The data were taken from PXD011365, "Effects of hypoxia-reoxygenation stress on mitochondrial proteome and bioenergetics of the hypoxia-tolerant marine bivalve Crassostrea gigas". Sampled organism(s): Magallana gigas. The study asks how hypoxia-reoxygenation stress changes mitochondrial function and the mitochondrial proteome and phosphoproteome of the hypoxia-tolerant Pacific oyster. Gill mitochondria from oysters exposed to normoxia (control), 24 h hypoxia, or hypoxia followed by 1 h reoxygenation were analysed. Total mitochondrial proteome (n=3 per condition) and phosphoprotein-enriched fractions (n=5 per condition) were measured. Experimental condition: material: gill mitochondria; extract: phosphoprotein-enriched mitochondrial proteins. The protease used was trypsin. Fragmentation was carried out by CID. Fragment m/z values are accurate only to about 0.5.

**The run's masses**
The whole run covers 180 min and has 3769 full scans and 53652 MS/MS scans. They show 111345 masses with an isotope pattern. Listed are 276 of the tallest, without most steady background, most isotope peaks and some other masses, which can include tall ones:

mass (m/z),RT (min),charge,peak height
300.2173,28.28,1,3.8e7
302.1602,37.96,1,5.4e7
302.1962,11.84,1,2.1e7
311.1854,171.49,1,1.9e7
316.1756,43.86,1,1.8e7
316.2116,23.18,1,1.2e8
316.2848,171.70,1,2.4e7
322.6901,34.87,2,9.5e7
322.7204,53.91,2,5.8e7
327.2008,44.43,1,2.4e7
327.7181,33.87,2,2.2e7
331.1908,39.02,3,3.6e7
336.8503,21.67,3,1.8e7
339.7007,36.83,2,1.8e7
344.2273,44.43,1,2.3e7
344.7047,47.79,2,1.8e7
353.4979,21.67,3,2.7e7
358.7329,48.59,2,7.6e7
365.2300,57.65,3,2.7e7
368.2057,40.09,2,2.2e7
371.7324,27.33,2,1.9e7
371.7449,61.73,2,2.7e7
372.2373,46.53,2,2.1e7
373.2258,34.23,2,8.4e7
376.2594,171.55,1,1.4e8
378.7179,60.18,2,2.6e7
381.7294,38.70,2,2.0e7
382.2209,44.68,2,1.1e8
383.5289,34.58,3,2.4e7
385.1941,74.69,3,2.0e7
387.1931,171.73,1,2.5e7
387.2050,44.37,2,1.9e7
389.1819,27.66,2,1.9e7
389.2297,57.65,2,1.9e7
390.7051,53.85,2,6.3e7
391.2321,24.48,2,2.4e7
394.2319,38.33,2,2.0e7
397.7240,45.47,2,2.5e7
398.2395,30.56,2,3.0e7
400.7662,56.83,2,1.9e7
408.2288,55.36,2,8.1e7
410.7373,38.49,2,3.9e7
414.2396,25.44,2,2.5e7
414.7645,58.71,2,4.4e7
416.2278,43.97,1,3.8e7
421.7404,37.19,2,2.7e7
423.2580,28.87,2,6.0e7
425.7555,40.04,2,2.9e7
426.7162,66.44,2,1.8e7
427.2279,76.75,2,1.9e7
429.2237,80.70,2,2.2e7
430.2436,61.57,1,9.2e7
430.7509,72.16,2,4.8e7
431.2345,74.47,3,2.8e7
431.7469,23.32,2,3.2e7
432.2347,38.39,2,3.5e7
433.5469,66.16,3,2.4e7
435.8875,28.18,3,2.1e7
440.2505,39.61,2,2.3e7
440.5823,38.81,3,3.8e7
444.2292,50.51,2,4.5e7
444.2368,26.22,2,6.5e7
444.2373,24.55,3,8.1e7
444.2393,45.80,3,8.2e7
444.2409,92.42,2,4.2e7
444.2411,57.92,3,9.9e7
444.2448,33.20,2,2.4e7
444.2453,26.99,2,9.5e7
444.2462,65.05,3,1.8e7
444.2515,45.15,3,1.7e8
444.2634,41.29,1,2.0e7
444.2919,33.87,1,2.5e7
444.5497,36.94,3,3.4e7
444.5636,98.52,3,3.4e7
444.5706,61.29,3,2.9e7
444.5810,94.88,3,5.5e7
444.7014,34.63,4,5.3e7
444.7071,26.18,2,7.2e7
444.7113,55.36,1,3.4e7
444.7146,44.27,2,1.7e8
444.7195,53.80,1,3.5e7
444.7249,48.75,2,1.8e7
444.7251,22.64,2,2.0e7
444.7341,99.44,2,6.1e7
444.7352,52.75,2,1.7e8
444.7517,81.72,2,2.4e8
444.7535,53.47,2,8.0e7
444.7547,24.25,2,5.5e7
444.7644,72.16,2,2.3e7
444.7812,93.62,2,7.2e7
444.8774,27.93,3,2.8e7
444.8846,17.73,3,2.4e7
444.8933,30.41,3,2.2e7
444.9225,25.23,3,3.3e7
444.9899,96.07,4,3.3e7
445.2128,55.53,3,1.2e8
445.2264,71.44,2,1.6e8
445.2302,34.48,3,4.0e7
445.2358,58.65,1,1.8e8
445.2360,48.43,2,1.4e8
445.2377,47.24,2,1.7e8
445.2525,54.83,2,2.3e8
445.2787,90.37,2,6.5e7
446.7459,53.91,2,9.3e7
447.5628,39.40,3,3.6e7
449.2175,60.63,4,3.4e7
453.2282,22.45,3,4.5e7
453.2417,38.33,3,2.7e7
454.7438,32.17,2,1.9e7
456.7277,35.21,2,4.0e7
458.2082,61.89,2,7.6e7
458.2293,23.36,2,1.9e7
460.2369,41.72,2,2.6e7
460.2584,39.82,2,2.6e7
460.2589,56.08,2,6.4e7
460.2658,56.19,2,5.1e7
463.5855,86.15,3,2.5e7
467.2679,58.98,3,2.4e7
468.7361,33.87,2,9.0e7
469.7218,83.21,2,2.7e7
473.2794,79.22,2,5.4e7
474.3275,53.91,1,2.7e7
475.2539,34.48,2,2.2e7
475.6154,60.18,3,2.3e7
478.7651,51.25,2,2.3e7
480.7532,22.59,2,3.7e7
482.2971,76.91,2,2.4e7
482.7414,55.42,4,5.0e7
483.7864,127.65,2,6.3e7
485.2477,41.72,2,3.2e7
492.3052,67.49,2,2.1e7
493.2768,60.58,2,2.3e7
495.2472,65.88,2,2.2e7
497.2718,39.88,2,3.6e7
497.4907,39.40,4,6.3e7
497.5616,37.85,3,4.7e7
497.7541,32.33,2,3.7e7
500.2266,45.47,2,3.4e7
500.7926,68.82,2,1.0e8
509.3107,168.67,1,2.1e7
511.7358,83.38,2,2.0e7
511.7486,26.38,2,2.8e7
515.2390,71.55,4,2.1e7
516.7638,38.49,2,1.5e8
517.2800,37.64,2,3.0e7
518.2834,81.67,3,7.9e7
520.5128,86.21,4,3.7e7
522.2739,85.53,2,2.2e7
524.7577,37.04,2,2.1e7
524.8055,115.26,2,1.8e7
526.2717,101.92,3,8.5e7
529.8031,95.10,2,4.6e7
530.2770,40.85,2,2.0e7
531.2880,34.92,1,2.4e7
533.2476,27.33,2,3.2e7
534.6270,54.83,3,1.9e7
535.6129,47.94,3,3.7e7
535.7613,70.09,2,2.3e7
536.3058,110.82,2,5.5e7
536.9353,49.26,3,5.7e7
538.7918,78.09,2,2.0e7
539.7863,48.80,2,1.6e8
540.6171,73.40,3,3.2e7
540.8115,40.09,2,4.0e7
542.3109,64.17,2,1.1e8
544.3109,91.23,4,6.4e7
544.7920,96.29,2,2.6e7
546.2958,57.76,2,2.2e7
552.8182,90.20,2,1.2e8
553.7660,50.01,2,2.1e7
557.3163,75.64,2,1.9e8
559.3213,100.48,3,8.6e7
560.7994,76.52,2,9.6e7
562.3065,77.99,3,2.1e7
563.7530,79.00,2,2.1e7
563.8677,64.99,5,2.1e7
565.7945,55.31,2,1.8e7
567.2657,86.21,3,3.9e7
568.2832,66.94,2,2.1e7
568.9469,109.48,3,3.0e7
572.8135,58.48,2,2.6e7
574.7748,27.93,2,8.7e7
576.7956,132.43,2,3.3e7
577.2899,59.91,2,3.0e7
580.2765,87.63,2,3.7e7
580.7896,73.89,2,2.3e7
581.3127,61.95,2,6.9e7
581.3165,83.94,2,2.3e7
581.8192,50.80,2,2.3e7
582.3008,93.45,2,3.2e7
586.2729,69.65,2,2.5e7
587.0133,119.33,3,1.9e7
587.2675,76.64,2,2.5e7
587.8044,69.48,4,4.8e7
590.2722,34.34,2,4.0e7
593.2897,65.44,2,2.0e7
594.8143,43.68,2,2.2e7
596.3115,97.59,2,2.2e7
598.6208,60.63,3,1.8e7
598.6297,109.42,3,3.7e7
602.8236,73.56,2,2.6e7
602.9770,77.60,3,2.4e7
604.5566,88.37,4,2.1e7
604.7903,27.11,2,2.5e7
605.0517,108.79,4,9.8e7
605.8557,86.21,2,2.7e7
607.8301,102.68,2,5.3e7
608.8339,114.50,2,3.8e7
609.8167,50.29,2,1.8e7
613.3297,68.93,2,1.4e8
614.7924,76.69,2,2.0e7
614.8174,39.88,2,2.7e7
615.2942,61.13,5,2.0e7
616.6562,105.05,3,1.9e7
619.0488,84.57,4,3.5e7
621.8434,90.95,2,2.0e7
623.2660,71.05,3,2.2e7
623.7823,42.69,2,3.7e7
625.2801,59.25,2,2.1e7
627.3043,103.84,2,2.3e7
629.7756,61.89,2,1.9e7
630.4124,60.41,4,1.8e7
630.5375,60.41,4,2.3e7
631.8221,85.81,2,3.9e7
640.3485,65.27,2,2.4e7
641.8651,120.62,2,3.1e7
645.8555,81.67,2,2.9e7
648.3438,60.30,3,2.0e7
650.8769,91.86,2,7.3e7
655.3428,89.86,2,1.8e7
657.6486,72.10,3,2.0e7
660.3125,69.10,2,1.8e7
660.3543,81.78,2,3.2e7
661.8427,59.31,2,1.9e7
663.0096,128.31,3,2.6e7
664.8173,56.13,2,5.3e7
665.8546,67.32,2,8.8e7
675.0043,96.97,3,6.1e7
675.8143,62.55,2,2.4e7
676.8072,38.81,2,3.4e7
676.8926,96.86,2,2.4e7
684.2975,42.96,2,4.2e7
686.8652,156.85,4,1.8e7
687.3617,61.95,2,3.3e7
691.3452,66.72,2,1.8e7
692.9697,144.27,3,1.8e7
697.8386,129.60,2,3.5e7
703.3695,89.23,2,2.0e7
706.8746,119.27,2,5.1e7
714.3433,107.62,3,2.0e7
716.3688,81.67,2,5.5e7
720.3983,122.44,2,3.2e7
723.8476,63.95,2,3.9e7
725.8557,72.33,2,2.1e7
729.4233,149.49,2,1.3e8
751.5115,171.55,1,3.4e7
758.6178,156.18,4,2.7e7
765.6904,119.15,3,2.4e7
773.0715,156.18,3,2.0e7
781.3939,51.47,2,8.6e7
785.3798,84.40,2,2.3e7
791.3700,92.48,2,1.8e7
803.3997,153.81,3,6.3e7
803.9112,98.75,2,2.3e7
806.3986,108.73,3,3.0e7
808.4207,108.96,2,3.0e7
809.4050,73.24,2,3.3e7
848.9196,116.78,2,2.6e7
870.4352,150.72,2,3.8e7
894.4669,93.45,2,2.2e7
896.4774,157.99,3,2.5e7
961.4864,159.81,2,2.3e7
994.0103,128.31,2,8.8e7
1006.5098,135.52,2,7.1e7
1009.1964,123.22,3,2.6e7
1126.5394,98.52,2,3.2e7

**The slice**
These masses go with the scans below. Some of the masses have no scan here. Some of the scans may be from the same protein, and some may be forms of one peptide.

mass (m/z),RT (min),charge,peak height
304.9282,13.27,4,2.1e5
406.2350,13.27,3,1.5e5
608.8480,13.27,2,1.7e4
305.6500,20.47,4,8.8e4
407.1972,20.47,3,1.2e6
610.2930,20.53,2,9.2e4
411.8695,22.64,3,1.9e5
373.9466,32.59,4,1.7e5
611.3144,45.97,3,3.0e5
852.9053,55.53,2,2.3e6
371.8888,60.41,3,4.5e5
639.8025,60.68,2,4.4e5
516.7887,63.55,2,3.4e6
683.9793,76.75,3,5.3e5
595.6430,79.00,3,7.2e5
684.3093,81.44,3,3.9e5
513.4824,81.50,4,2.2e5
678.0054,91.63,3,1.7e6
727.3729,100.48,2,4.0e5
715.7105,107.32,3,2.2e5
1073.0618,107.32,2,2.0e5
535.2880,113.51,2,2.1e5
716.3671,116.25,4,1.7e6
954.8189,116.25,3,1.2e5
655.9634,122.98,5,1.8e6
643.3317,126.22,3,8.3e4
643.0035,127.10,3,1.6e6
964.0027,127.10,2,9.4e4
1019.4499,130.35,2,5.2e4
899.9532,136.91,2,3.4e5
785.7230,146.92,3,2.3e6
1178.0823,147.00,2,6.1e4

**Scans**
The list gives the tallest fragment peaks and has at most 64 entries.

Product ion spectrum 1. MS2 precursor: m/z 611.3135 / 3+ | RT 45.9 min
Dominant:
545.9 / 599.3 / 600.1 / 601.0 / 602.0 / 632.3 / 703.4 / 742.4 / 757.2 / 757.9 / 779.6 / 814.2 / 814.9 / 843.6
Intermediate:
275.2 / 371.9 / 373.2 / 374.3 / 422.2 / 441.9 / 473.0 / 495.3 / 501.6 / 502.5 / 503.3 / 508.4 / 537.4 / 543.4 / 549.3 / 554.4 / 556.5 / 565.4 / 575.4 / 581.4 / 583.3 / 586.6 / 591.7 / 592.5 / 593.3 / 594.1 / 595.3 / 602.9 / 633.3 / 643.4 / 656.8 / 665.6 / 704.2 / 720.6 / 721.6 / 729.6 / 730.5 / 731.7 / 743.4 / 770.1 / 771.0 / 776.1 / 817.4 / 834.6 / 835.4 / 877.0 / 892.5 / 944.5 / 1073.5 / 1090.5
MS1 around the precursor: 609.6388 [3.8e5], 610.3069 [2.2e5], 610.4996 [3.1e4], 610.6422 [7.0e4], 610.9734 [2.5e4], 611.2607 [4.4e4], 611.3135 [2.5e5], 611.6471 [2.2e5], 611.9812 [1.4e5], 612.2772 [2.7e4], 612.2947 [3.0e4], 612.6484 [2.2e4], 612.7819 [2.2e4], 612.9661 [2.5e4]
Fragment ions:
m/z 275.2: y2
m/z 374.3: y3
m/z 503.3: y4
m/z 632.3: y5
m/z 703.4: y6
m/z 817.4: y7
m/z 495.3: y9(2+)
m/z 1090.5: y10
m/z 545.9: y10(2+)
m/z 595.3: y11(2+)
m/z 643.4: b5
m/z 742.4: b6
m/z 371.9: b6(2+)
m/z 422.2: b7(2+)
m/z 508.4: b9(2+)
m/z 565.4: b10(2+)
m/z 601.0: b11(2+)
m/z 665.6: b12(2+)
m/z 779.6: b14(2+)
m/z 1073.5: y10-NH3
m/z 441.9: b8-H2O(2+)
m/z 834.6: b15-H2O(2+)
m/z 843.6: b15(2+) or b7
m/z 633.3: y5 isotope
m/z 704.2: y6 isotope
m/z 743.4: b6 isotope
Match: KLQC[+57.0215]IVTGDNAEEVQK [confident]

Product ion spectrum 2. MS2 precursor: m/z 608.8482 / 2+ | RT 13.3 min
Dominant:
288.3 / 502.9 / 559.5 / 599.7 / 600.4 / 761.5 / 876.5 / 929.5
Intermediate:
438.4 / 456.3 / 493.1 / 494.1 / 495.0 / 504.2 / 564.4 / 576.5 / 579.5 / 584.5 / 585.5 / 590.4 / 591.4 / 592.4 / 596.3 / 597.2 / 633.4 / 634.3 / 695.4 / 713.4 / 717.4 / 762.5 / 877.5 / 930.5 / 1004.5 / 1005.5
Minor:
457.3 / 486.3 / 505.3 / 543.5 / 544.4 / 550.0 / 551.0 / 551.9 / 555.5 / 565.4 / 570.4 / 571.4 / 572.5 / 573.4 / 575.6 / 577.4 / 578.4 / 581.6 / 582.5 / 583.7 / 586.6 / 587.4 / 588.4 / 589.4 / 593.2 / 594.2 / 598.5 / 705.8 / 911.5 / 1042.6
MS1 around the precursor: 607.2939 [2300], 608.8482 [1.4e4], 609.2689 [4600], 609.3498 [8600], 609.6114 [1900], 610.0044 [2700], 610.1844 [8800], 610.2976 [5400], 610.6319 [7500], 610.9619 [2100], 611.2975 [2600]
Fragment ions:
m/z 288.3: y2
m/z 504.2: y4
m/z 633.4: y5
m/z 761.5: y6
m/z 876.5: y7
m/z 1004.5: y8
m/z 502.9: y8(2+)
m/z 559.5: y9(2+)
m/z 456.3: b4
m/z 584.5: b5
m/z 713.4: b6
m/z 929.5: b8
m/z 1042.6: b9
m/z 486.3: y4-H2O
m/z 695.4: b6-H2O
m/z 911.5: b8-H2O
m/z 599.7: parent-H2O(2+)
m/z 457.3: b4 isotope
m/z 505.3: y4 isotope
m/z 634.3: y5 isotope
m/z 762.5: y6 isotope
m/z 877.5: y7 isotope
m/z 930.5: b8 isotope
m/z 1005.5: y8 isotope
Match: VLKDKESELR [confident]

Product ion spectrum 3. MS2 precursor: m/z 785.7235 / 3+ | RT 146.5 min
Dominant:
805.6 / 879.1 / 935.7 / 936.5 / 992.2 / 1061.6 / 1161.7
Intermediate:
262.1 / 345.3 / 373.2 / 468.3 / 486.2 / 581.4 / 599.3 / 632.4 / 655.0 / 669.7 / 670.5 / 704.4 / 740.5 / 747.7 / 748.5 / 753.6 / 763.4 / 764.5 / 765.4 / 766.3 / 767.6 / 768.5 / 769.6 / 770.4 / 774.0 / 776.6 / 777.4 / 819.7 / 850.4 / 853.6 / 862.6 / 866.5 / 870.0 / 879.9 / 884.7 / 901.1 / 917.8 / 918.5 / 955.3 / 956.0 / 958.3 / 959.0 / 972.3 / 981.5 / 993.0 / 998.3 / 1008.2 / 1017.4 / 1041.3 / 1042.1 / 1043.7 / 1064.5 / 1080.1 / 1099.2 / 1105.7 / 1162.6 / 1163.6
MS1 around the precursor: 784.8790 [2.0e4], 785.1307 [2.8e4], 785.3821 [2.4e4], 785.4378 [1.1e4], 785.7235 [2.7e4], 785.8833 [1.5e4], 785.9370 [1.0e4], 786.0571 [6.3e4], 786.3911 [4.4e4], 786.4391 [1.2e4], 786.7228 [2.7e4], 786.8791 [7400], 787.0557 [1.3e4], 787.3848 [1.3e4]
Fragment ions:
m/z 632.4: y6
m/z 763.4: y7
m/z 850.4: y8
m/z 669.7: y12(2+)
m/z 805.6: y14(2+)
m/z 879.1: y15(2+)
m/z 935.7: y16(2+)
m/z 992.2: y17(2+)
m/z 1099.2: y19(2+)
m/z 373.2: b4
m/z 486.2: b5
m/z 599.3: b6
m/z 1017.4: b9
m/z 753.6: b13(2+)
m/z 862.6: b15(2+)
m/z 1061.6: b19(2+)
m/z 468.3: b5-H2O
m/z 581.4: b6-H2O
m/z 853.6: b15-H2O(2+)
m/z 764.5: y7 isotope
Match: SADVLIFDRPDEFSMADVLSK [confident]

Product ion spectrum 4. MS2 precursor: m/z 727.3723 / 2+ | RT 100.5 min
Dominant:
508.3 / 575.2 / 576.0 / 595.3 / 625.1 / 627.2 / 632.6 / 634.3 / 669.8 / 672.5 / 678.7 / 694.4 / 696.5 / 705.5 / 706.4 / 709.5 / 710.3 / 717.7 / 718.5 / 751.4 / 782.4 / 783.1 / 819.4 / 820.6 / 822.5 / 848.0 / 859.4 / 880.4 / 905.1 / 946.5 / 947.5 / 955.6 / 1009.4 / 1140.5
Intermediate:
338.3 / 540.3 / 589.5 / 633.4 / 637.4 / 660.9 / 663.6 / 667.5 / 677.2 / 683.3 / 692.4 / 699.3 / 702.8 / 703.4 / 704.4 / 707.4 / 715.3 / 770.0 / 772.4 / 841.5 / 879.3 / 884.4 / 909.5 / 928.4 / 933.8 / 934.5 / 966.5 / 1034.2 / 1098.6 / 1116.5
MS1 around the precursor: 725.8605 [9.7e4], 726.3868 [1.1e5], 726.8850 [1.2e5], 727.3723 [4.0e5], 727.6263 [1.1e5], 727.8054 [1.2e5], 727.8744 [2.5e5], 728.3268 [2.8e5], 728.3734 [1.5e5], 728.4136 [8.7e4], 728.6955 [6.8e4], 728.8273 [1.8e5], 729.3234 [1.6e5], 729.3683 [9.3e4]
Fragment ions: nothing assigned
Match: unknown

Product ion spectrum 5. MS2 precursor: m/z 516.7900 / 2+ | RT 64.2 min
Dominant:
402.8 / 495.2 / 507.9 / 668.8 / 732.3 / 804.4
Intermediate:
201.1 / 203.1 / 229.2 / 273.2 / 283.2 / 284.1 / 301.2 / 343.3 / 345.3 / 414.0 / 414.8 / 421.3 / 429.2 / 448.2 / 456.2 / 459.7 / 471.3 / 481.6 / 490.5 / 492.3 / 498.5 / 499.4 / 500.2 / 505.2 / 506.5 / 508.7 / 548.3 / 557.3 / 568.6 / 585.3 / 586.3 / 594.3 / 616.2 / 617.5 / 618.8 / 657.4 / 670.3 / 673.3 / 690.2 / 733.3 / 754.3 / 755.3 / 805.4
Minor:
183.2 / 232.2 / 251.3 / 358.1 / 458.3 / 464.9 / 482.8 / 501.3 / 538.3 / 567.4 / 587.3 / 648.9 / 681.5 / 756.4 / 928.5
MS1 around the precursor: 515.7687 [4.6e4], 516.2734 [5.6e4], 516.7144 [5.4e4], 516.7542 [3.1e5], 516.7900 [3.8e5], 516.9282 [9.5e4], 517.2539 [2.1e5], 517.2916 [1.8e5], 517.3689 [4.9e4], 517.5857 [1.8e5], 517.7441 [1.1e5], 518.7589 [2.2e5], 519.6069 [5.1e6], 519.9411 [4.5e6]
Fragment ions: nothing assigned
Match: no peptide assigned

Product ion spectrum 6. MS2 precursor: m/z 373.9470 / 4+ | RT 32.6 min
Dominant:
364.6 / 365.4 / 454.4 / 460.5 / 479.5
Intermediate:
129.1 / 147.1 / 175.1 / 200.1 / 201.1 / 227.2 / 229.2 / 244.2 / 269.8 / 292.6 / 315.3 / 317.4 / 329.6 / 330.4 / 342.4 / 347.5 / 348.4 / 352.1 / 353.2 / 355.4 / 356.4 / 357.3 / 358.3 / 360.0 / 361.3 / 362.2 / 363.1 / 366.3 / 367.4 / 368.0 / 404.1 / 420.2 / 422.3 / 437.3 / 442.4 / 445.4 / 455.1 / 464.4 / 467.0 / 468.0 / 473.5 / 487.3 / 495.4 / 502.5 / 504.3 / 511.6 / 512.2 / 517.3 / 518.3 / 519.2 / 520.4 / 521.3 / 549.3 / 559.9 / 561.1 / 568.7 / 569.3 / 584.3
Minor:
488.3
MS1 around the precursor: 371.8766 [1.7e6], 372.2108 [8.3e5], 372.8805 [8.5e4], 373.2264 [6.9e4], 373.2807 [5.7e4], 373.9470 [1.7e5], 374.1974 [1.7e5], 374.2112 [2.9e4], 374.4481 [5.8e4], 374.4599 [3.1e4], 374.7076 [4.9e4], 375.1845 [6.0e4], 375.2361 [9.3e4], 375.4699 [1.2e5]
Fragment ions:
m/z 147.1: y1
m/z 244.2: y2
m/z 504.3: y4
m/z 367.4: y6(2+)
m/z 464.4: y8(2+)
m/z 460.5: y12(3+)
m/z 479.5: y13(3+)
m/z 229.2: b3
m/z 549.3: b6-NH3
m/z 201.1: a3
Match: GGNHSLGHTQFLPK [confident]

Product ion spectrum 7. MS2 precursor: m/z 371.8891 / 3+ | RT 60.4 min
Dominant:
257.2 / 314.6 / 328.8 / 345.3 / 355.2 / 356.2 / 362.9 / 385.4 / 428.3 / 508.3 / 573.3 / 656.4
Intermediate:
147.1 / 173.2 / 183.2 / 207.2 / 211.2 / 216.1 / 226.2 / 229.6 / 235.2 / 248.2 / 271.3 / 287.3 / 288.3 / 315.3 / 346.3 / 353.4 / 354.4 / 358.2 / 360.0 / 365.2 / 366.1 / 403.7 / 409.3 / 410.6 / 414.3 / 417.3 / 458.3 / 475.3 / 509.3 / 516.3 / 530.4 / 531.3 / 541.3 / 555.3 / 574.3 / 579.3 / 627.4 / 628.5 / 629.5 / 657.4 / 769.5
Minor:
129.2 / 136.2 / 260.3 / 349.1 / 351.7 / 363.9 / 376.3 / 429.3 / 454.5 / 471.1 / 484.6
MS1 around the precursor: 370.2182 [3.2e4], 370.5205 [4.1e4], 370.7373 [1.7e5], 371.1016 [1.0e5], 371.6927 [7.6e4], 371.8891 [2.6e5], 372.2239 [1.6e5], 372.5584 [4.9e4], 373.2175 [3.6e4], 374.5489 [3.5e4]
Fragment ions:
m/z 147.1: y1
m/z 248.2: y2
m/z 345.3: y3
m/z 173.2: y3(2+)
m/z 458.3: y4
m/z 573.3: y5
m/z 315.3: b3
m/z 428.3: b4
m/z 541.3: b5
m/z 271.3: b5(2+)
m/z 656.4: b6
m/z 328.8: b6(2+)
m/z 769.5: b7
m/z 385.4: b7(2+)
m/z 129.2: y1-H2O
m/z 555.3: y5-H2O
m/z 287.3: y5(2+) or a3
m/z 429.3: b4 isotope
m/z 574.3: y5 isotope
m/z 657.4: b6 isotope
Match: GD[+14.0157]KLLDIPTK [tentative]; or GDK[+14.0157]LLDIPTK [doubtful]

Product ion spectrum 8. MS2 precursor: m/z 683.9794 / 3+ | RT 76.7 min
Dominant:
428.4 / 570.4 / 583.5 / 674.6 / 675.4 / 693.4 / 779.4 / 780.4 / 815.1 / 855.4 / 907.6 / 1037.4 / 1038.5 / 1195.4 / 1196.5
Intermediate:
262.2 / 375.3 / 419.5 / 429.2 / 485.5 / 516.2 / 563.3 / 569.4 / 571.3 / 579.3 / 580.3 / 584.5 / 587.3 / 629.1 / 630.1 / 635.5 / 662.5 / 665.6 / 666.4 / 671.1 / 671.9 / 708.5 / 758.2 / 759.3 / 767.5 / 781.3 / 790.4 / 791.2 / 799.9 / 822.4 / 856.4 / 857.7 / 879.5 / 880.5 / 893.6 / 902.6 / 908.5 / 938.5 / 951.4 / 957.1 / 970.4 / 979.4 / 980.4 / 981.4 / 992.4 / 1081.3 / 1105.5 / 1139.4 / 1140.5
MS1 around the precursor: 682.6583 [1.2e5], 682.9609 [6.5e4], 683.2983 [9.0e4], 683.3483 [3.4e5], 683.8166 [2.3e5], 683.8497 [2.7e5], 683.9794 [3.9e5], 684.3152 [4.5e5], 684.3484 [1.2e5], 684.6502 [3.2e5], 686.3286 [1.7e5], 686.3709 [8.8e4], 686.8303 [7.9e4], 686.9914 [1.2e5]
Fragment ions:
m/z 516.2: y4
m/z 758.2: y7
m/z 855.4: y8
m/z 428.4: y8(2+)
m/z 970.4: y9
m/z 907.6: y16(2+)
m/z 957.1: y17(2+)
m/z 580.3: b5
m/z 693.4: b6
m/z 822.4: b7
m/z 951.4: b8
m/z 1195.4: b10
m/z 938.5: b17(2+)
m/z 759.3: y7 isotope
m/z 856.4: y8 isotope
m/z 1196.5: b10 isotope
Match: HVDDLIEEEDPAGNGFHR [confident]

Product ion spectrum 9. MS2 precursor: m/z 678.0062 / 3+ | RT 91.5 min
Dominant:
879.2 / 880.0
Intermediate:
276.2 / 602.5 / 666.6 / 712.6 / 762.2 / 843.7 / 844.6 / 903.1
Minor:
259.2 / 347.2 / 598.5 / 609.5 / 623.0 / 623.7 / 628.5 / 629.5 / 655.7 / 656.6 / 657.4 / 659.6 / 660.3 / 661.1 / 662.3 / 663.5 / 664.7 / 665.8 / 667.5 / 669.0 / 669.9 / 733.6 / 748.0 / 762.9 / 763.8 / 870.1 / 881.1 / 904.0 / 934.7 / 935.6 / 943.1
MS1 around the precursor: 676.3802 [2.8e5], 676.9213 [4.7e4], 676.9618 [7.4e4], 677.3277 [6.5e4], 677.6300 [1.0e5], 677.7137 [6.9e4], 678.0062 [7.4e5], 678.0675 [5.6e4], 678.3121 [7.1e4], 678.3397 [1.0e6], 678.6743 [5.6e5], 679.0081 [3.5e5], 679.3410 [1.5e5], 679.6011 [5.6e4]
Fragment ions:
m/z 712.6: y12(2+)
m/z 762.2: y13(2+)
m/z 879.2: y15(2+)
m/z 943.1: y16(2+)
m/z 276.2: b2
m/z 259.2: b2-NH3
m/z 843.7: y14(2+) or b14(2+)
Match: FQAYVLDTFQNKTEEAK [confident]

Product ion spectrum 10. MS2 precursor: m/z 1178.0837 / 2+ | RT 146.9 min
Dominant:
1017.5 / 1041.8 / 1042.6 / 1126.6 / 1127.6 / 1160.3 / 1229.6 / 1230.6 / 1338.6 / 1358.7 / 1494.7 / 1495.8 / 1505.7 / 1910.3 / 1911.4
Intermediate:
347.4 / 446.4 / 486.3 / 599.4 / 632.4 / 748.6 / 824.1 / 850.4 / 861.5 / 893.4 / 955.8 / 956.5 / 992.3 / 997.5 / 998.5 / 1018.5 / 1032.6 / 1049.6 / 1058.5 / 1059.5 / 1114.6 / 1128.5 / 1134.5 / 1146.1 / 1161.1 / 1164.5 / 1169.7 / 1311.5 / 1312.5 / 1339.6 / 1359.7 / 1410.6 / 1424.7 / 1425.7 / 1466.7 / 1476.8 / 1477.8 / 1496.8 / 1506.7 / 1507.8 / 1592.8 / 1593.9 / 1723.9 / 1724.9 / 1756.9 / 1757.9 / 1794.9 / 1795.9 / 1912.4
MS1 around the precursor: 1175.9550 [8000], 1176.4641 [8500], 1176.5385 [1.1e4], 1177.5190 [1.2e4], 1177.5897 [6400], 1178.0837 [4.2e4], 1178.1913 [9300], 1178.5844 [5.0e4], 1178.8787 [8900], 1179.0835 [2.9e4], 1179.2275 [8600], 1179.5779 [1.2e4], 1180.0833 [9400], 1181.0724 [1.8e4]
Same neutral mass as scan 3, in a different charge state and at about the same time. The peaks in common include scan 3's b5, b6, b9, y6, y8 and y17(2+).
Fragment ions:
m/z 446.4: y4
m/z 632.4: y6
m/z 850.4: y8
m/z 997.5: y9
m/z 1126.6: y10
m/z 1338.6: y12
m/z 1494.7: y13
m/z 1756.9: y15
m/z 992.3: y17(2+)
m/z 1041.8: y18(2+)
m/z 486.3: b5
m/z 599.4: b6
m/z 861.5: b8
m/z 1017.5: b9
m/z 1114.6: b10
m/z 1229.6: b11
m/z 1358.7: b12
m/z 1505.7: b13
m/z 1592.8: b14
m/z 1723.9: b15
m/z 1794.9: b16
m/z 1476.8: y13-H2O
m/z 998.5: y9 isotope
m/z 1018.5: b9 isotope
m/z 1127.6: y10 isotope
m/z 1230.6: b11 isotope
m/z 1339.6: y12 isotope
m/z 1359.7: b12 isotope
m/z 1477.8: y13-H2O isotope
m/z 1495.8: y13 isotope
m/z 1506.7: b13 isotope
m/z 1593.9: b14 isotope
m/z 1724.9: b15 isotope
m/z 1757.9: y15 isotope
Match: SADVLIFDRPDEFSMADVLSK [confident]

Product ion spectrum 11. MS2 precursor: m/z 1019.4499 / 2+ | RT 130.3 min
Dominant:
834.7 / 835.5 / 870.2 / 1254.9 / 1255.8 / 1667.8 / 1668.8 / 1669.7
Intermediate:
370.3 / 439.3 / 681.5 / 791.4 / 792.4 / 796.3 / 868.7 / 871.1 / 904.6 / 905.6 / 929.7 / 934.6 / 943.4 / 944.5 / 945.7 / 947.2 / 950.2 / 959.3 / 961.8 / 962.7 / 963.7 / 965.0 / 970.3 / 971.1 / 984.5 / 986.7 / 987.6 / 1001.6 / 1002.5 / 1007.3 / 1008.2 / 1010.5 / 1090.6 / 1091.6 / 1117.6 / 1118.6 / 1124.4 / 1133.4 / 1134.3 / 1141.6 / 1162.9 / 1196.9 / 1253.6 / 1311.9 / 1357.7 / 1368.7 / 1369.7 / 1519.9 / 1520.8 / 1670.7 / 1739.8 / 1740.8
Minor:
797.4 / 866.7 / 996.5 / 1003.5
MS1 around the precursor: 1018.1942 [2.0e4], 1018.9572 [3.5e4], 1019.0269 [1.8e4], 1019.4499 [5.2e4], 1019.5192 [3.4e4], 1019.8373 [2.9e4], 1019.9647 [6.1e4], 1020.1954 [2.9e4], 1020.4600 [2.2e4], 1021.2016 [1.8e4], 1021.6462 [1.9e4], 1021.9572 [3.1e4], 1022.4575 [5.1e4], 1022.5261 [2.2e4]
Fragment ions: nothing assigned
Match: no confident match

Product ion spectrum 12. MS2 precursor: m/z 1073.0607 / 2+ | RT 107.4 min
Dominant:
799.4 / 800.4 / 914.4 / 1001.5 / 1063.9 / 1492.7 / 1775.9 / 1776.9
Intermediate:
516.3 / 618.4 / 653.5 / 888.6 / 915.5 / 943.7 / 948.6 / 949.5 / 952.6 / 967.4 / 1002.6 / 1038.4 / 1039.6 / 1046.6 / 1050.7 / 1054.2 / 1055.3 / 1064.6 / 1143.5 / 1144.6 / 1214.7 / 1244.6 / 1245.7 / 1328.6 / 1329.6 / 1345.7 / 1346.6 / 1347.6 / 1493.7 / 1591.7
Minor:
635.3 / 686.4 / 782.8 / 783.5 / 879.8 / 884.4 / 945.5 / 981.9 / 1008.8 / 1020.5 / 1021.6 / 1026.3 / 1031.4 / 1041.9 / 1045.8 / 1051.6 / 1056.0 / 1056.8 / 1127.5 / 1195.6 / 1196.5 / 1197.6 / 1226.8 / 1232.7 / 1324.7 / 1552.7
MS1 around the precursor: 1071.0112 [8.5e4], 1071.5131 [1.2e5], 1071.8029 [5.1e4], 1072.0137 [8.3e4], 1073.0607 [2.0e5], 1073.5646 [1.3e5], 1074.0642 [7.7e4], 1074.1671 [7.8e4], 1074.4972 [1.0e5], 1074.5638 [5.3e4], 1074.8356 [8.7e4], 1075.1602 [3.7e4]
Fragment ions:
m/z 516.3: y4
m/z 799.4: y7
m/z 914.4: y8
m/z 1001.5: y9
m/z 1143.5: y11
m/z 1244.6: y12
m/z 1345.7: y13
m/z 1492.7: y14
m/z 1591.7: y15
m/z 1775.9: y17
m/z 888.6: y17(2+)
m/z 952.6: y18(2+)
m/z 653.5: b6
m/z 1346.6: b13
m/z 943.7: y18-H2O(2+)
m/z 635.3: b6-H2O
m/z 783.5: b7-NH3
m/z 884.4: b8-NH3
m/z 1127.5: b11-NH3
m/z 1214.7: b12-NH3
m/z 1328.6: b13-H2O
m/z 1063.9: parent-H2O(2+)
m/z 915.5: y8 isotope
m/z 1245.7: y12 isotope
m/z 1347.6: b13 isotope
m/z 1493.7: y14 isotope
m/z 1776.9: y17 isotope
Match: QLQPSVFTTAASDPSVVIER [confident]

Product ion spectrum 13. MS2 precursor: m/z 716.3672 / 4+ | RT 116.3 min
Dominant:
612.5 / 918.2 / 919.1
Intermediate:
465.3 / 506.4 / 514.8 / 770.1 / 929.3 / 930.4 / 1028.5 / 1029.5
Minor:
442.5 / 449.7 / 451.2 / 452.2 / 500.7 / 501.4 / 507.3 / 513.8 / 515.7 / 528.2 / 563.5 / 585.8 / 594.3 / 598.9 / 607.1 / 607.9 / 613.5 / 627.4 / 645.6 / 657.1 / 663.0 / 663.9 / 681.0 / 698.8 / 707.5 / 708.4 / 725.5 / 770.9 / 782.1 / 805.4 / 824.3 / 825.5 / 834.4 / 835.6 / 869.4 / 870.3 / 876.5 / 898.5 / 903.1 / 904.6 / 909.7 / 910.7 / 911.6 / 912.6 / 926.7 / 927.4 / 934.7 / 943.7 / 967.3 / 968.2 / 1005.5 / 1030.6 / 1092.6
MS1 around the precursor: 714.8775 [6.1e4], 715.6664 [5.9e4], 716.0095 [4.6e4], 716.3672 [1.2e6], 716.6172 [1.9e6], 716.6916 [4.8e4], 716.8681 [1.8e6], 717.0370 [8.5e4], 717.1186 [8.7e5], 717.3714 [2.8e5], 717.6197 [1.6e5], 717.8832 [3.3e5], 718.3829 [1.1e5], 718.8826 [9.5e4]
Fragment ions:
m/z 898.5: y8
m/z 449.7: y8(2+)
m/z 770.1: y14(2+)
m/z 918.2: y17(2+)
m/z 612.5: y17(3+)
m/z 929.3: b8
m/z 465.3: b8(2+)
m/z 1028.5: b9
m/z 514.8: b9(2+)
m/z 663.0: b12(2+)
m/z 926.7: b17(2+)
m/z 506.4: y4 or y9(2+)
m/z 930.4: b8 isotope
m/z 1029.5: b9 isotope
Match: PLHTFEGFVPAQPEEGDIPASHVLFK [confident]

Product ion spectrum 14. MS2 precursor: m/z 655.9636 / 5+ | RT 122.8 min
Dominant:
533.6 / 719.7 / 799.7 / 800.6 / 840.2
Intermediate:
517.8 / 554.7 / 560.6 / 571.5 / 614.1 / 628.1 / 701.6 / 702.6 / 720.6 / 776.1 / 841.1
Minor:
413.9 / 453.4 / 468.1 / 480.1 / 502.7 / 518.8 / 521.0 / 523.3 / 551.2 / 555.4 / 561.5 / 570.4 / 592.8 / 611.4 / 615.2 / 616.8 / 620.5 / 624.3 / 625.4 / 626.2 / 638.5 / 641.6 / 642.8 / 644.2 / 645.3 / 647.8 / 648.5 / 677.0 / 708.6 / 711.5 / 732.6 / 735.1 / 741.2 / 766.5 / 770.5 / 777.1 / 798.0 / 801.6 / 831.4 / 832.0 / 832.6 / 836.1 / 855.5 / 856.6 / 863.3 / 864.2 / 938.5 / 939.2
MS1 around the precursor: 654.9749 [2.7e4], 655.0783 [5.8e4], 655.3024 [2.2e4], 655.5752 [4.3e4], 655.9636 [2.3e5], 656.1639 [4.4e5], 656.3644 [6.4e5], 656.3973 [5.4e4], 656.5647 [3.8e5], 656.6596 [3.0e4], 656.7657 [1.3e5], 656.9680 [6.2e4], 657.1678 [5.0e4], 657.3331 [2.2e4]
Fragment ions: nothing assigned
Match: not identified

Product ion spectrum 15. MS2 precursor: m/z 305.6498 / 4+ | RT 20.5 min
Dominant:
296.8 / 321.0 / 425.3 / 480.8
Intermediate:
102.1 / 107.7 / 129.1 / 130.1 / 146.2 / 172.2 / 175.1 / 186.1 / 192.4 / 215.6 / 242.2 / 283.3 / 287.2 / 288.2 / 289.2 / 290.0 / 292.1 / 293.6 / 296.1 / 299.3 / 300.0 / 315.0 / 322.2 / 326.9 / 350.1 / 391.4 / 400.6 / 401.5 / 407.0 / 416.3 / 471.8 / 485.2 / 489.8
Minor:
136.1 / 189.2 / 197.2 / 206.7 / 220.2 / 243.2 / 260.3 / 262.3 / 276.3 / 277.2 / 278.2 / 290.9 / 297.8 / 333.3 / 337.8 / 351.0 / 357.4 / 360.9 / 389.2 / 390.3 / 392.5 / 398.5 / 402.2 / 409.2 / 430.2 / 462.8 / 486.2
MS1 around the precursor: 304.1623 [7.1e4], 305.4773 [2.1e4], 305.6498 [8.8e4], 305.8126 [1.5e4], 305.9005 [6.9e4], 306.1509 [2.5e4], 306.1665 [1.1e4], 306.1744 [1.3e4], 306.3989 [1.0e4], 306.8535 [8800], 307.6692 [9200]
Fragment ions:
m/z 292.1: y4(2+)
m/z 425.3: y6(2+)
m/z 489.8: y7(2+)
m/z 326.9: y7(3+)
m/z 242.2: b2
m/z 129.1: y1-H2O
m/z 480.8: y7-H2O(2+)
Match: KIEEHFEC[+57.0215]K [fairly confident]

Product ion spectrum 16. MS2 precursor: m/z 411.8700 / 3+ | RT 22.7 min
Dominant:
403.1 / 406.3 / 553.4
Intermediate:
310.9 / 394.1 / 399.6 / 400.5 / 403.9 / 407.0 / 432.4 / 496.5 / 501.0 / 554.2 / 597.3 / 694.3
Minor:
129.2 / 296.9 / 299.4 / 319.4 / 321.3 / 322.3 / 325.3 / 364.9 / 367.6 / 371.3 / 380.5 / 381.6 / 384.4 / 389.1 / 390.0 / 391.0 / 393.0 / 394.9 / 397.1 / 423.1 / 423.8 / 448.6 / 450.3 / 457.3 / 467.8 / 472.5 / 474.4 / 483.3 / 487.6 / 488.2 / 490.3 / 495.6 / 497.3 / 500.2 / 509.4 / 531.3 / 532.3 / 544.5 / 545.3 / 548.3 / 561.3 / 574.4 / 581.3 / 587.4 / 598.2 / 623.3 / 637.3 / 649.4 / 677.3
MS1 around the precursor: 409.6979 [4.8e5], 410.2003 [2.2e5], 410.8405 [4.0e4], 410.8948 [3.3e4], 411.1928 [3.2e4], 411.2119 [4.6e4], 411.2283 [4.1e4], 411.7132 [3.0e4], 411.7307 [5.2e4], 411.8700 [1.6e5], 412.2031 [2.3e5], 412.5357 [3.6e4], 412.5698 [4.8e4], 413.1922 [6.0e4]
Fragment ions:
m/z 321.3: y2
m/z 450.3: y3
m/z 597.3: y4
m/z 553.4: y8(2+)
m/z 371.3: b3
m/z 637.3: b5
m/z 406.3: parent-H2O(3+)
m/z 598.2: y4 isotope
Match: KIEEHFEC[+71.0371]K [leaning]

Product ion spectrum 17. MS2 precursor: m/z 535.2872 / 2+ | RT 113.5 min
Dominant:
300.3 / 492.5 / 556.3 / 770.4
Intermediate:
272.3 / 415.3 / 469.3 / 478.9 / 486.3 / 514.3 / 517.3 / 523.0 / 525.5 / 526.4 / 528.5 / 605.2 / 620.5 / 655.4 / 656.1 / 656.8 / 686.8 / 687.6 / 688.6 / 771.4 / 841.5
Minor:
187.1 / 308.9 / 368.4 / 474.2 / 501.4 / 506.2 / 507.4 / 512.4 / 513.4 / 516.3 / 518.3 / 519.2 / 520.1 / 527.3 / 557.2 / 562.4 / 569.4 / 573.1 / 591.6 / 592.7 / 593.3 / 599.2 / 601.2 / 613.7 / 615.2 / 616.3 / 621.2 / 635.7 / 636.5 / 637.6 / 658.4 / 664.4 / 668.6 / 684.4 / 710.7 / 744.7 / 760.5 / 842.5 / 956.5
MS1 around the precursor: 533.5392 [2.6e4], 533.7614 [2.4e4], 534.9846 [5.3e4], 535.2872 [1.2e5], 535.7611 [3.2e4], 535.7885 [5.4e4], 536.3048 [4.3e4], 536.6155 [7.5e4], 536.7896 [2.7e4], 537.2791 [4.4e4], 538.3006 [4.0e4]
Fragment ions:
m/z 368.4: y3
m/z 469.3: y4
m/z 556.3: y5
m/z 655.4: y6
m/z 770.4: y7
m/z 956.5: y8
m/z 300.3: b2
m/z 415.3: b3
m/z 514.3: b4
m/z 601.2: b5
m/z 684.4: b6-H2O
m/z 272.3: a2
m/z 526.4: parent-H2O(2+)
m/z 557.2: y5 isotope
m/z 771.4: y7 isotope
Match: LWDVSTVLH [confident]

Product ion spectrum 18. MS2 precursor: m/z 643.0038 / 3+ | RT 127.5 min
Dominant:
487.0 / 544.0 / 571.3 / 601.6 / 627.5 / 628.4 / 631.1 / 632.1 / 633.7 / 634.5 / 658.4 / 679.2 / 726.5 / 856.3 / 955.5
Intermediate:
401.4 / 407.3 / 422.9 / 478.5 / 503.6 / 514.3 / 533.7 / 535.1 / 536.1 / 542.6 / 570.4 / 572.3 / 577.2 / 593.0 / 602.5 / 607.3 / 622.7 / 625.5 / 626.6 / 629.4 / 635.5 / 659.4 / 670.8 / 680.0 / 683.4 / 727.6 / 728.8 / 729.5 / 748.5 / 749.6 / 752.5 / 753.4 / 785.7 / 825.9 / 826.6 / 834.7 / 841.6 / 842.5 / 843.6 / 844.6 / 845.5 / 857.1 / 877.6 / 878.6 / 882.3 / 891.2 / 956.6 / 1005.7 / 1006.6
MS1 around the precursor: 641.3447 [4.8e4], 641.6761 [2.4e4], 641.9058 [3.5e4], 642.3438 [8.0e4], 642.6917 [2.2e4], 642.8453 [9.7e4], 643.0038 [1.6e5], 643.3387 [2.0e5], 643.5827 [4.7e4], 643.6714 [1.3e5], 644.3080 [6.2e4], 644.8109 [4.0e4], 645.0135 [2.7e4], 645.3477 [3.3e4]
Fragment ions:
m/z 407.3: y3
m/z 570.4: y4
m/z 627.5: y5
m/z 726.5: y6
m/z 841.6: y7
m/z 955.5: y8
m/z 542.6: y9(2+)
m/z 679.2: y11(2+)
m/z 843.6: y14(2+)
m/z 571.3: b5
m/z 658.4: b6
m/z 844.6: b7
m/z 422.9: b7(2+)
m/z 487.0: b8(2+)
m/z 544.0: b9(2+)
m/z 601.6: b10(2+)
m/z 834.7: b14(2+) or y14-H2O(2+)
m/z 891.2: b15(2+) or y15-H2O(2+)
m/z 628.4: y5 isotope
m/z 659.4: b6 isotope
m/z 727.6: y6 isotope
m/z 842.5: y7 isotope
m/z 845.5: b7 isotope
m/z 956.6: y8 isotope
Match: KLTDLSWQNDVGYFIK [confident]

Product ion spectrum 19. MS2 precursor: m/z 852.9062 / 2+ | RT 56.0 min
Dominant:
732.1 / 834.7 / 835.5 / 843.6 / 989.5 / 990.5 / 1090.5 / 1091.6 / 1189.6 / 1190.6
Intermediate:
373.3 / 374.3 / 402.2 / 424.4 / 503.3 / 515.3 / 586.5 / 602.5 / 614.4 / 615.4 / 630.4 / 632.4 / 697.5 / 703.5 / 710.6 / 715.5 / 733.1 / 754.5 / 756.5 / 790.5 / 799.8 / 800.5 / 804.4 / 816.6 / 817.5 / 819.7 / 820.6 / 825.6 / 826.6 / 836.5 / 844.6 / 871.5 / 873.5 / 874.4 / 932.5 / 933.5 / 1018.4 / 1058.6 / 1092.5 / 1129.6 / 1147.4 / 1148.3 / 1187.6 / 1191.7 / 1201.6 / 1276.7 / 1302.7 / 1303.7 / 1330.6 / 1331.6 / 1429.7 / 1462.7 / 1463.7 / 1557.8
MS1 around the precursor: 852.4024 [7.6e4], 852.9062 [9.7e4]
Fragment ions:
m/z 374.3: y3
m/z 503.3: y4
m/z 632.4: y5
m/z 703.5: y6
m/z 817.5: y7
m/z 932.5: y8
m/z 989.5: y9
m/z 1090.5: y10
m/z 1189.6: y11
m/z 1302.7: y12
m/z 1462.7: y13
m/z 732.1: y13(2+)
m/z 402.2: b3
m/z 515.3: b4
m/z 614.4: b5
m/z 715.5: b6
m/z 1201.6: b11
m/z 1330.6: b12
m/z 1429.7: b13
m/z 1557.8: b14
m/z 697.5: b6-H2O
m/z 754.5: b7-H2O
m/z 843.6: parent-H2O(2+)
m/z 615.4: b5 isotope
m/z 933.5: y8 isotope
m/z 990.5: y9 isotope
m/z 1091.6: y10 isotope
m/z 1190.6: y11 isotope
m/z 1303.7: y12 isotope
m/z 1331.6: b12 isotope
m/z 1463.7: y13 isotope
Match: LQC[+57.0215]IVTGDNAEEVQK with an M+1 precursor [fairly confident]

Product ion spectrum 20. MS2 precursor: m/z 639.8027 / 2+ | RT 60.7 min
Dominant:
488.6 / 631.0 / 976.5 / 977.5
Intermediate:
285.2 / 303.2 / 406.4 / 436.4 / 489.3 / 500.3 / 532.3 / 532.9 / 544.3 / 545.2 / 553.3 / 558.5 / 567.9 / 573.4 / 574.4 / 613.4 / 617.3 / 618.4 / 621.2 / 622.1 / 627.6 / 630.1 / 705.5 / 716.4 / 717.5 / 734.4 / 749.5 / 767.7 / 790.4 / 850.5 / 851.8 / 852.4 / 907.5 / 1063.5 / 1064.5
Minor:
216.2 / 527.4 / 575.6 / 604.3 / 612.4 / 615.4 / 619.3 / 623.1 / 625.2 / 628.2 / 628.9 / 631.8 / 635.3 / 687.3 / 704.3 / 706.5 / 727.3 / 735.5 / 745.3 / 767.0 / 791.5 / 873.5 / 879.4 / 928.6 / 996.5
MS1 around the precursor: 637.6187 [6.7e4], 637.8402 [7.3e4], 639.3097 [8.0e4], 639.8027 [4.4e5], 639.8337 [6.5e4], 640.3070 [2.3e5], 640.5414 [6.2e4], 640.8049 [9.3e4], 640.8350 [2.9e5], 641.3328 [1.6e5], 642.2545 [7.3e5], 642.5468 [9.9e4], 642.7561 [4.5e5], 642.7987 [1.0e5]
Fragment ions:
m/z 406.4: y4
m/z 553.3: y5
m/z 716.4: y6
m/z 879.4: y7
m/z 976.5: y8
m/z 488.6: y8(2+)
m/z 1063.5: y9
m/z 532.3: y9(2+)
m/z 216.2: b3
m/z 303.2: b4
m/z 873.5: b8
m/z 285.2: b4-H2O
m/z 631.0: parent-H2O(2+)
m/z 977.5: y8 isotope
m/z 1064.5: y9 isotope
Match: SGASPYYFGTTK [confident]

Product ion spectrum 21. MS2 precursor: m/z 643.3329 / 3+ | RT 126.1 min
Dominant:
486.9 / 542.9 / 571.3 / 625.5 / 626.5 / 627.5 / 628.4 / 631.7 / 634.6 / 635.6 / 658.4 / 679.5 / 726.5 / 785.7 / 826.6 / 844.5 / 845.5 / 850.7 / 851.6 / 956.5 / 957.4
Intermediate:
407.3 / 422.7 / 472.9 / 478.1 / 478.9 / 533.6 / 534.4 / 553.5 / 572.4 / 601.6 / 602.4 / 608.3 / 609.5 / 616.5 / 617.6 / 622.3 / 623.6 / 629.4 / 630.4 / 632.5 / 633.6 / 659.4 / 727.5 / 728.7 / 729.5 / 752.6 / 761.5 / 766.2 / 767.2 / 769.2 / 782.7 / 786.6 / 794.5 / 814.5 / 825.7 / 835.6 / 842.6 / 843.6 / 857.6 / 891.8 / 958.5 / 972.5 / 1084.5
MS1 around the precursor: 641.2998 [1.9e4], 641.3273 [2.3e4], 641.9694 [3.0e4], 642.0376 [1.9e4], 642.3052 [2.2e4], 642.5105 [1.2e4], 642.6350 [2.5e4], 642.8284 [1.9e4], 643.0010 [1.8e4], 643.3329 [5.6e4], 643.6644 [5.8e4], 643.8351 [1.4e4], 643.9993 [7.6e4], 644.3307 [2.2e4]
Against scan 18, the neutral mass is about 0.99 Da heavier. Recurring here: that scan's b6, b7, b8(2+), y3, y5, y6, y9(2+) and y11(2+).
Fragment ions:
m/z 407.3: y3
m/z 627.5: y5
m/z 726.5: y6
m/z 956.5: y8
m/z 478.9: y8(2+)
m/z 1084.5: y9
m/z 542.9: y9(2+)
m/z 679.5: y11(2+)
m/z 571.3: b5
m/z 658.4: b6
m/z 844.5: b7
m/z 972.5: b8
m/z 486.9: b8(2+)
m/z 761.5: b13(2+)
m/z 630.4: a6
m/z 891.8: b15(2+) or y15-H2O(2+)
m/z 572.4: b5 isotope
m/z 628.4: y5 isotope
m/z 659.4: b6 isotope
m/z 845.5: b7 isotope
m/z 957.4: y8 isotope
Match: KLTDLSWQN[+0.9840]DVGYFIK [leaning]

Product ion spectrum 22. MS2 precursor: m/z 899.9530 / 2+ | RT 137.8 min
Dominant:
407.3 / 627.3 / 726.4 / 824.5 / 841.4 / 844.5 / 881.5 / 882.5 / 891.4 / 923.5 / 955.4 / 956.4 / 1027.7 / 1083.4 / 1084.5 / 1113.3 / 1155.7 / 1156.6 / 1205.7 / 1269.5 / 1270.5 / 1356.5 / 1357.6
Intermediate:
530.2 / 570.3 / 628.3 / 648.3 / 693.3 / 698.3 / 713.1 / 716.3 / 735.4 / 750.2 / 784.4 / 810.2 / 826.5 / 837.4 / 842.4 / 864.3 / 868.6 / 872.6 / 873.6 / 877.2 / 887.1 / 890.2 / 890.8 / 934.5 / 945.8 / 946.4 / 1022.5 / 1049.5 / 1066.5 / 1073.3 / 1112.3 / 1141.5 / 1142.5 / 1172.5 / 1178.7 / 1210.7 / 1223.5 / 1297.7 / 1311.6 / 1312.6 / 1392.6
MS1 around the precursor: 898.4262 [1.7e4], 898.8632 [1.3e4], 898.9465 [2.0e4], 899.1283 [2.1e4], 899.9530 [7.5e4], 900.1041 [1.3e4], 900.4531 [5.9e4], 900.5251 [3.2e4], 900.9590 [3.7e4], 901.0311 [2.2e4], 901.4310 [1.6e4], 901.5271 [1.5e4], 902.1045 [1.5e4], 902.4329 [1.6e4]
Relative to scan 18, this peptide measures about 128.10 Da lighter. Shared peaks include scan 18's y3, y4, y5, y6, y7 and y8. Shifted by that mass: that scan's b6 to 530.2 (b5 here), b7 to 716.3 (b6 here).
Fragment ions:
m/z 407.3: y3
m/z 570.3: y4
m/z 627.3: y5
m/z 726.4: y6
m/z 841.4: y7
m/z 955.4: y8
m/z 1083.4: y9
m/z 1269.5: y10
m/z 1356.5: y11
m/z 735.4: y12(2+)
m/z 530.2: b5
m/z 716.3: b6
m/z 844.5: b7
m/z 1172.5: b10
m/z 1392.6: b12
m/z 1066.5: y9-NH3
m/z 698.3: b6-H2O
m/z 890.8: parent-H2O(2+)
m/z 628.3: y5 isotope
m/z 842.4: y7 isotope
m/z 956.4: y8 isotope
m/z 1084.5: y9 isotope
m/z 1270.5: y10 isotope
m/z 1357.6: y11 isotope
Match: LTDLSWQNDVGYFIK [confident]

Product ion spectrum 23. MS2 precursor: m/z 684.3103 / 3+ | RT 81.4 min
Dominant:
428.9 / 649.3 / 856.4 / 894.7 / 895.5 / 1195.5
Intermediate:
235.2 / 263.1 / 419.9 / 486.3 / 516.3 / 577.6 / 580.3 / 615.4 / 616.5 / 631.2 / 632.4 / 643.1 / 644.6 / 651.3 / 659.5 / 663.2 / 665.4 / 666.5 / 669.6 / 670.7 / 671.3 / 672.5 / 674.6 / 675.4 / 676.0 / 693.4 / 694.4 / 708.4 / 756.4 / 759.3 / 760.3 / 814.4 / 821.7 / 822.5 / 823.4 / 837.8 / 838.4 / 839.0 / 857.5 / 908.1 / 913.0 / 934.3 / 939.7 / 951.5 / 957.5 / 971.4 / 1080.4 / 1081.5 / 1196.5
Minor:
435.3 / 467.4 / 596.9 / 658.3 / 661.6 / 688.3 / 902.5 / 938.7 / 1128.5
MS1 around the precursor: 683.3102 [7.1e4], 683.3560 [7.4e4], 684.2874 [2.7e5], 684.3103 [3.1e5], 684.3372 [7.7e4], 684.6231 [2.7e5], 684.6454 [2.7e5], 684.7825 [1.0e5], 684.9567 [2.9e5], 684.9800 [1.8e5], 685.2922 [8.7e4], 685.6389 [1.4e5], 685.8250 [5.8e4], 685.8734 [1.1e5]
Compared with scan 8, this peptide measures about 0.99 Da heavier. Shared peaks include scan 8's b5, b6, b7, b8, b10, y4 and y17(2+).
Fragment ions:
m/z 516.3: y4
m/z 631.2: y5
m/z 688.3: y6
m/z 759.3: y7
m/z 856.4: y8
m/z 428.9: y8(2+)
m/z 971.4: y9
m/z 486.3: y9(2+)
m/z 615.4: y11(2+)
m/z 908.1: y16(2+)
m/z 957.5: y17(2+)
m/z 580.3: b5
m/z 693.4: b6
m/z 822.5: b7
m/z 951.5: b8
m/z 1080.4: b9
m/z 1195.5: b10
m/z 838.4: y8-H2O
m/z 675.4: b6-H2O
m/z 665.4: a6
m/z 632.4: y5 isotope
m/z 694.4: b6 isotope
m/z 760.3: y7 isotope
m/z 823.4: b7 isotope
m/z 857.5: y8 isotope
m/z 1081.5: b9 isotope
m/z 1196.5: b10 isotope
Match: HVDDLIEEEDPAGN[+0.9840]GFHR [confident]

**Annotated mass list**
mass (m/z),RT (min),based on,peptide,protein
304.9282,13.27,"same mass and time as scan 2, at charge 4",VLKDKESELR,Uncharacterized protein (A0A8W8IVL7)
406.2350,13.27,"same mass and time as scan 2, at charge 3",VLKDKESELR,Uncharacterized protein (A0A8W8IVL7)
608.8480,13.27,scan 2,VLKDKESELR,Uncharacterized protein (A0A8W8IVL7)
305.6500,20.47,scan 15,KIEEHFEC[+57.0215]K,Uncharacterized protein (A0A8W8IVL7)
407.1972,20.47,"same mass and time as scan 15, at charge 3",KIEEHFEC[+57.0215]K,Uncharacterized protein (A0A8W8IVL7)
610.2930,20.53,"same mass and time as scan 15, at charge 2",KIEEHFEC[+57.0215]K,Uncharacterized protein (A0A8W8IVL7)
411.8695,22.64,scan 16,KIEEHFEC[+71.0371]K (uncertain),"Uncharacterized protein (A0A8W8IVL7), if the peptide is right"
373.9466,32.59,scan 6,GGNHSLGHTQFLPK,AAA+ ATPase domain-containing protein (A0A8W8NSR4)
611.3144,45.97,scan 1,KLQC[+57.0215]IVTGDNAEEVQK,Uncharacterized protein (A0A8W8IVL7)
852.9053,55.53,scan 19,LQC[+57.0215]IVTGDNAEEVQK with an M+1 precursor,Uncharacterized protein (A0A8W8IVL7)
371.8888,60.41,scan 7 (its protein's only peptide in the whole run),GD[+14.0157]KLLDIPTK (site uncertain),DNA-directed DNA polymerase (A0A8W8NY91) (rests on one peptide)
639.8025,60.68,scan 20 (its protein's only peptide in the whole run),SGASPYYFGTTK,Apple domain-containing protein (A0A8W8M9P6) (rests on one peptide)
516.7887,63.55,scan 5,no label,-
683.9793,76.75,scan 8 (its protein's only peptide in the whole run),HVDDLIEEEDPAGNGFHR,protein-tyrosine-phosphatase (A0A8W8MWQ6) (rests on one peptide)
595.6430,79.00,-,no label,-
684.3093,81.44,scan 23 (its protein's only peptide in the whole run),HVDDLIEEEDPAGN[+0.9840]GFHR,protein-tyrosine-phosphatase (A0A8W8MWQ6) (rests on one peptide)
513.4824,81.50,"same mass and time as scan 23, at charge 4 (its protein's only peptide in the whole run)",HVDDLIEEEDPAGN[+0.9840]GFHR,protein-tyrosine-phosphatase (A0A8W8MWQ6) (rests on one peptide)
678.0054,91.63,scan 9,FQAYVLDTFQNKTEEAK,Uncharacterized protein (A0A8W8IVL7)
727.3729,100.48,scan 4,no label,-
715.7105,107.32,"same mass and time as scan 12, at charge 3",QLQPSVFTTAASDPSVVIER,CUB domain-containing protein (A0A8W8M7K4)
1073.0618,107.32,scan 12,QLQPSVFTTAASDPSVVIER,CUB domain-containing protein (A0A8W8M7K4)
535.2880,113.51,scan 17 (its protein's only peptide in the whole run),LWDVSTVLH,FYVE-type domain-containing protein (A0A8W8IQT5) (rests on one peptide)
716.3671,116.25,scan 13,PLHTFEGFVPAQPEEGDIPASHVLFK,Uncharacterized protein (A0A8W8IVL7)
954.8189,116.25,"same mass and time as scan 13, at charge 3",PLHTFEGFVPAQPEEGDIPASHVLFK,Uncharacterized protein (A0A8W8IVL7)
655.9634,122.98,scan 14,no label,-
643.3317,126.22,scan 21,KLTDLSWQN[+0.9840]DVGYFIK (uncertain),"Uncharacterized protein (A0A8W8IVL7), if the peptide is right"
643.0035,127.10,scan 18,KLTDLSWQNDVGYFIK,Uncharacterized protein (A0A8W8IVL7)
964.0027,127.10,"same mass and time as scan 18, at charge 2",KLTDLSWQNDVGYFIK,Uncharacterized protein (A0A8W8IVL7)
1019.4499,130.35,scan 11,no label,-
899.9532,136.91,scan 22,LTDLSWQNDVGYFIK,Uncharacterized protein (A0A8W8IVL7)
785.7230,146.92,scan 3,SADVLIFDRPDEFSMADVLSK,Uncharacterized protein (A0A8W8IVL7)
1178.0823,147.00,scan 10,SADVLIFDRPDEFSMADVLSK,Uncharacterized protein (A0A8W8IVL7)

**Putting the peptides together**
- Scans 1, 2, 3, 9, 10, 13, 15, 18, 19 and 22: 9 peptides of Uncharacterized protein (A0A8W8IVL7, Magallana gigas). These scans cover residues 111-126, 168-212, 254-274, 309-325 and 376-391 of its 422 residues. Scans 16 and 21 may belong here too.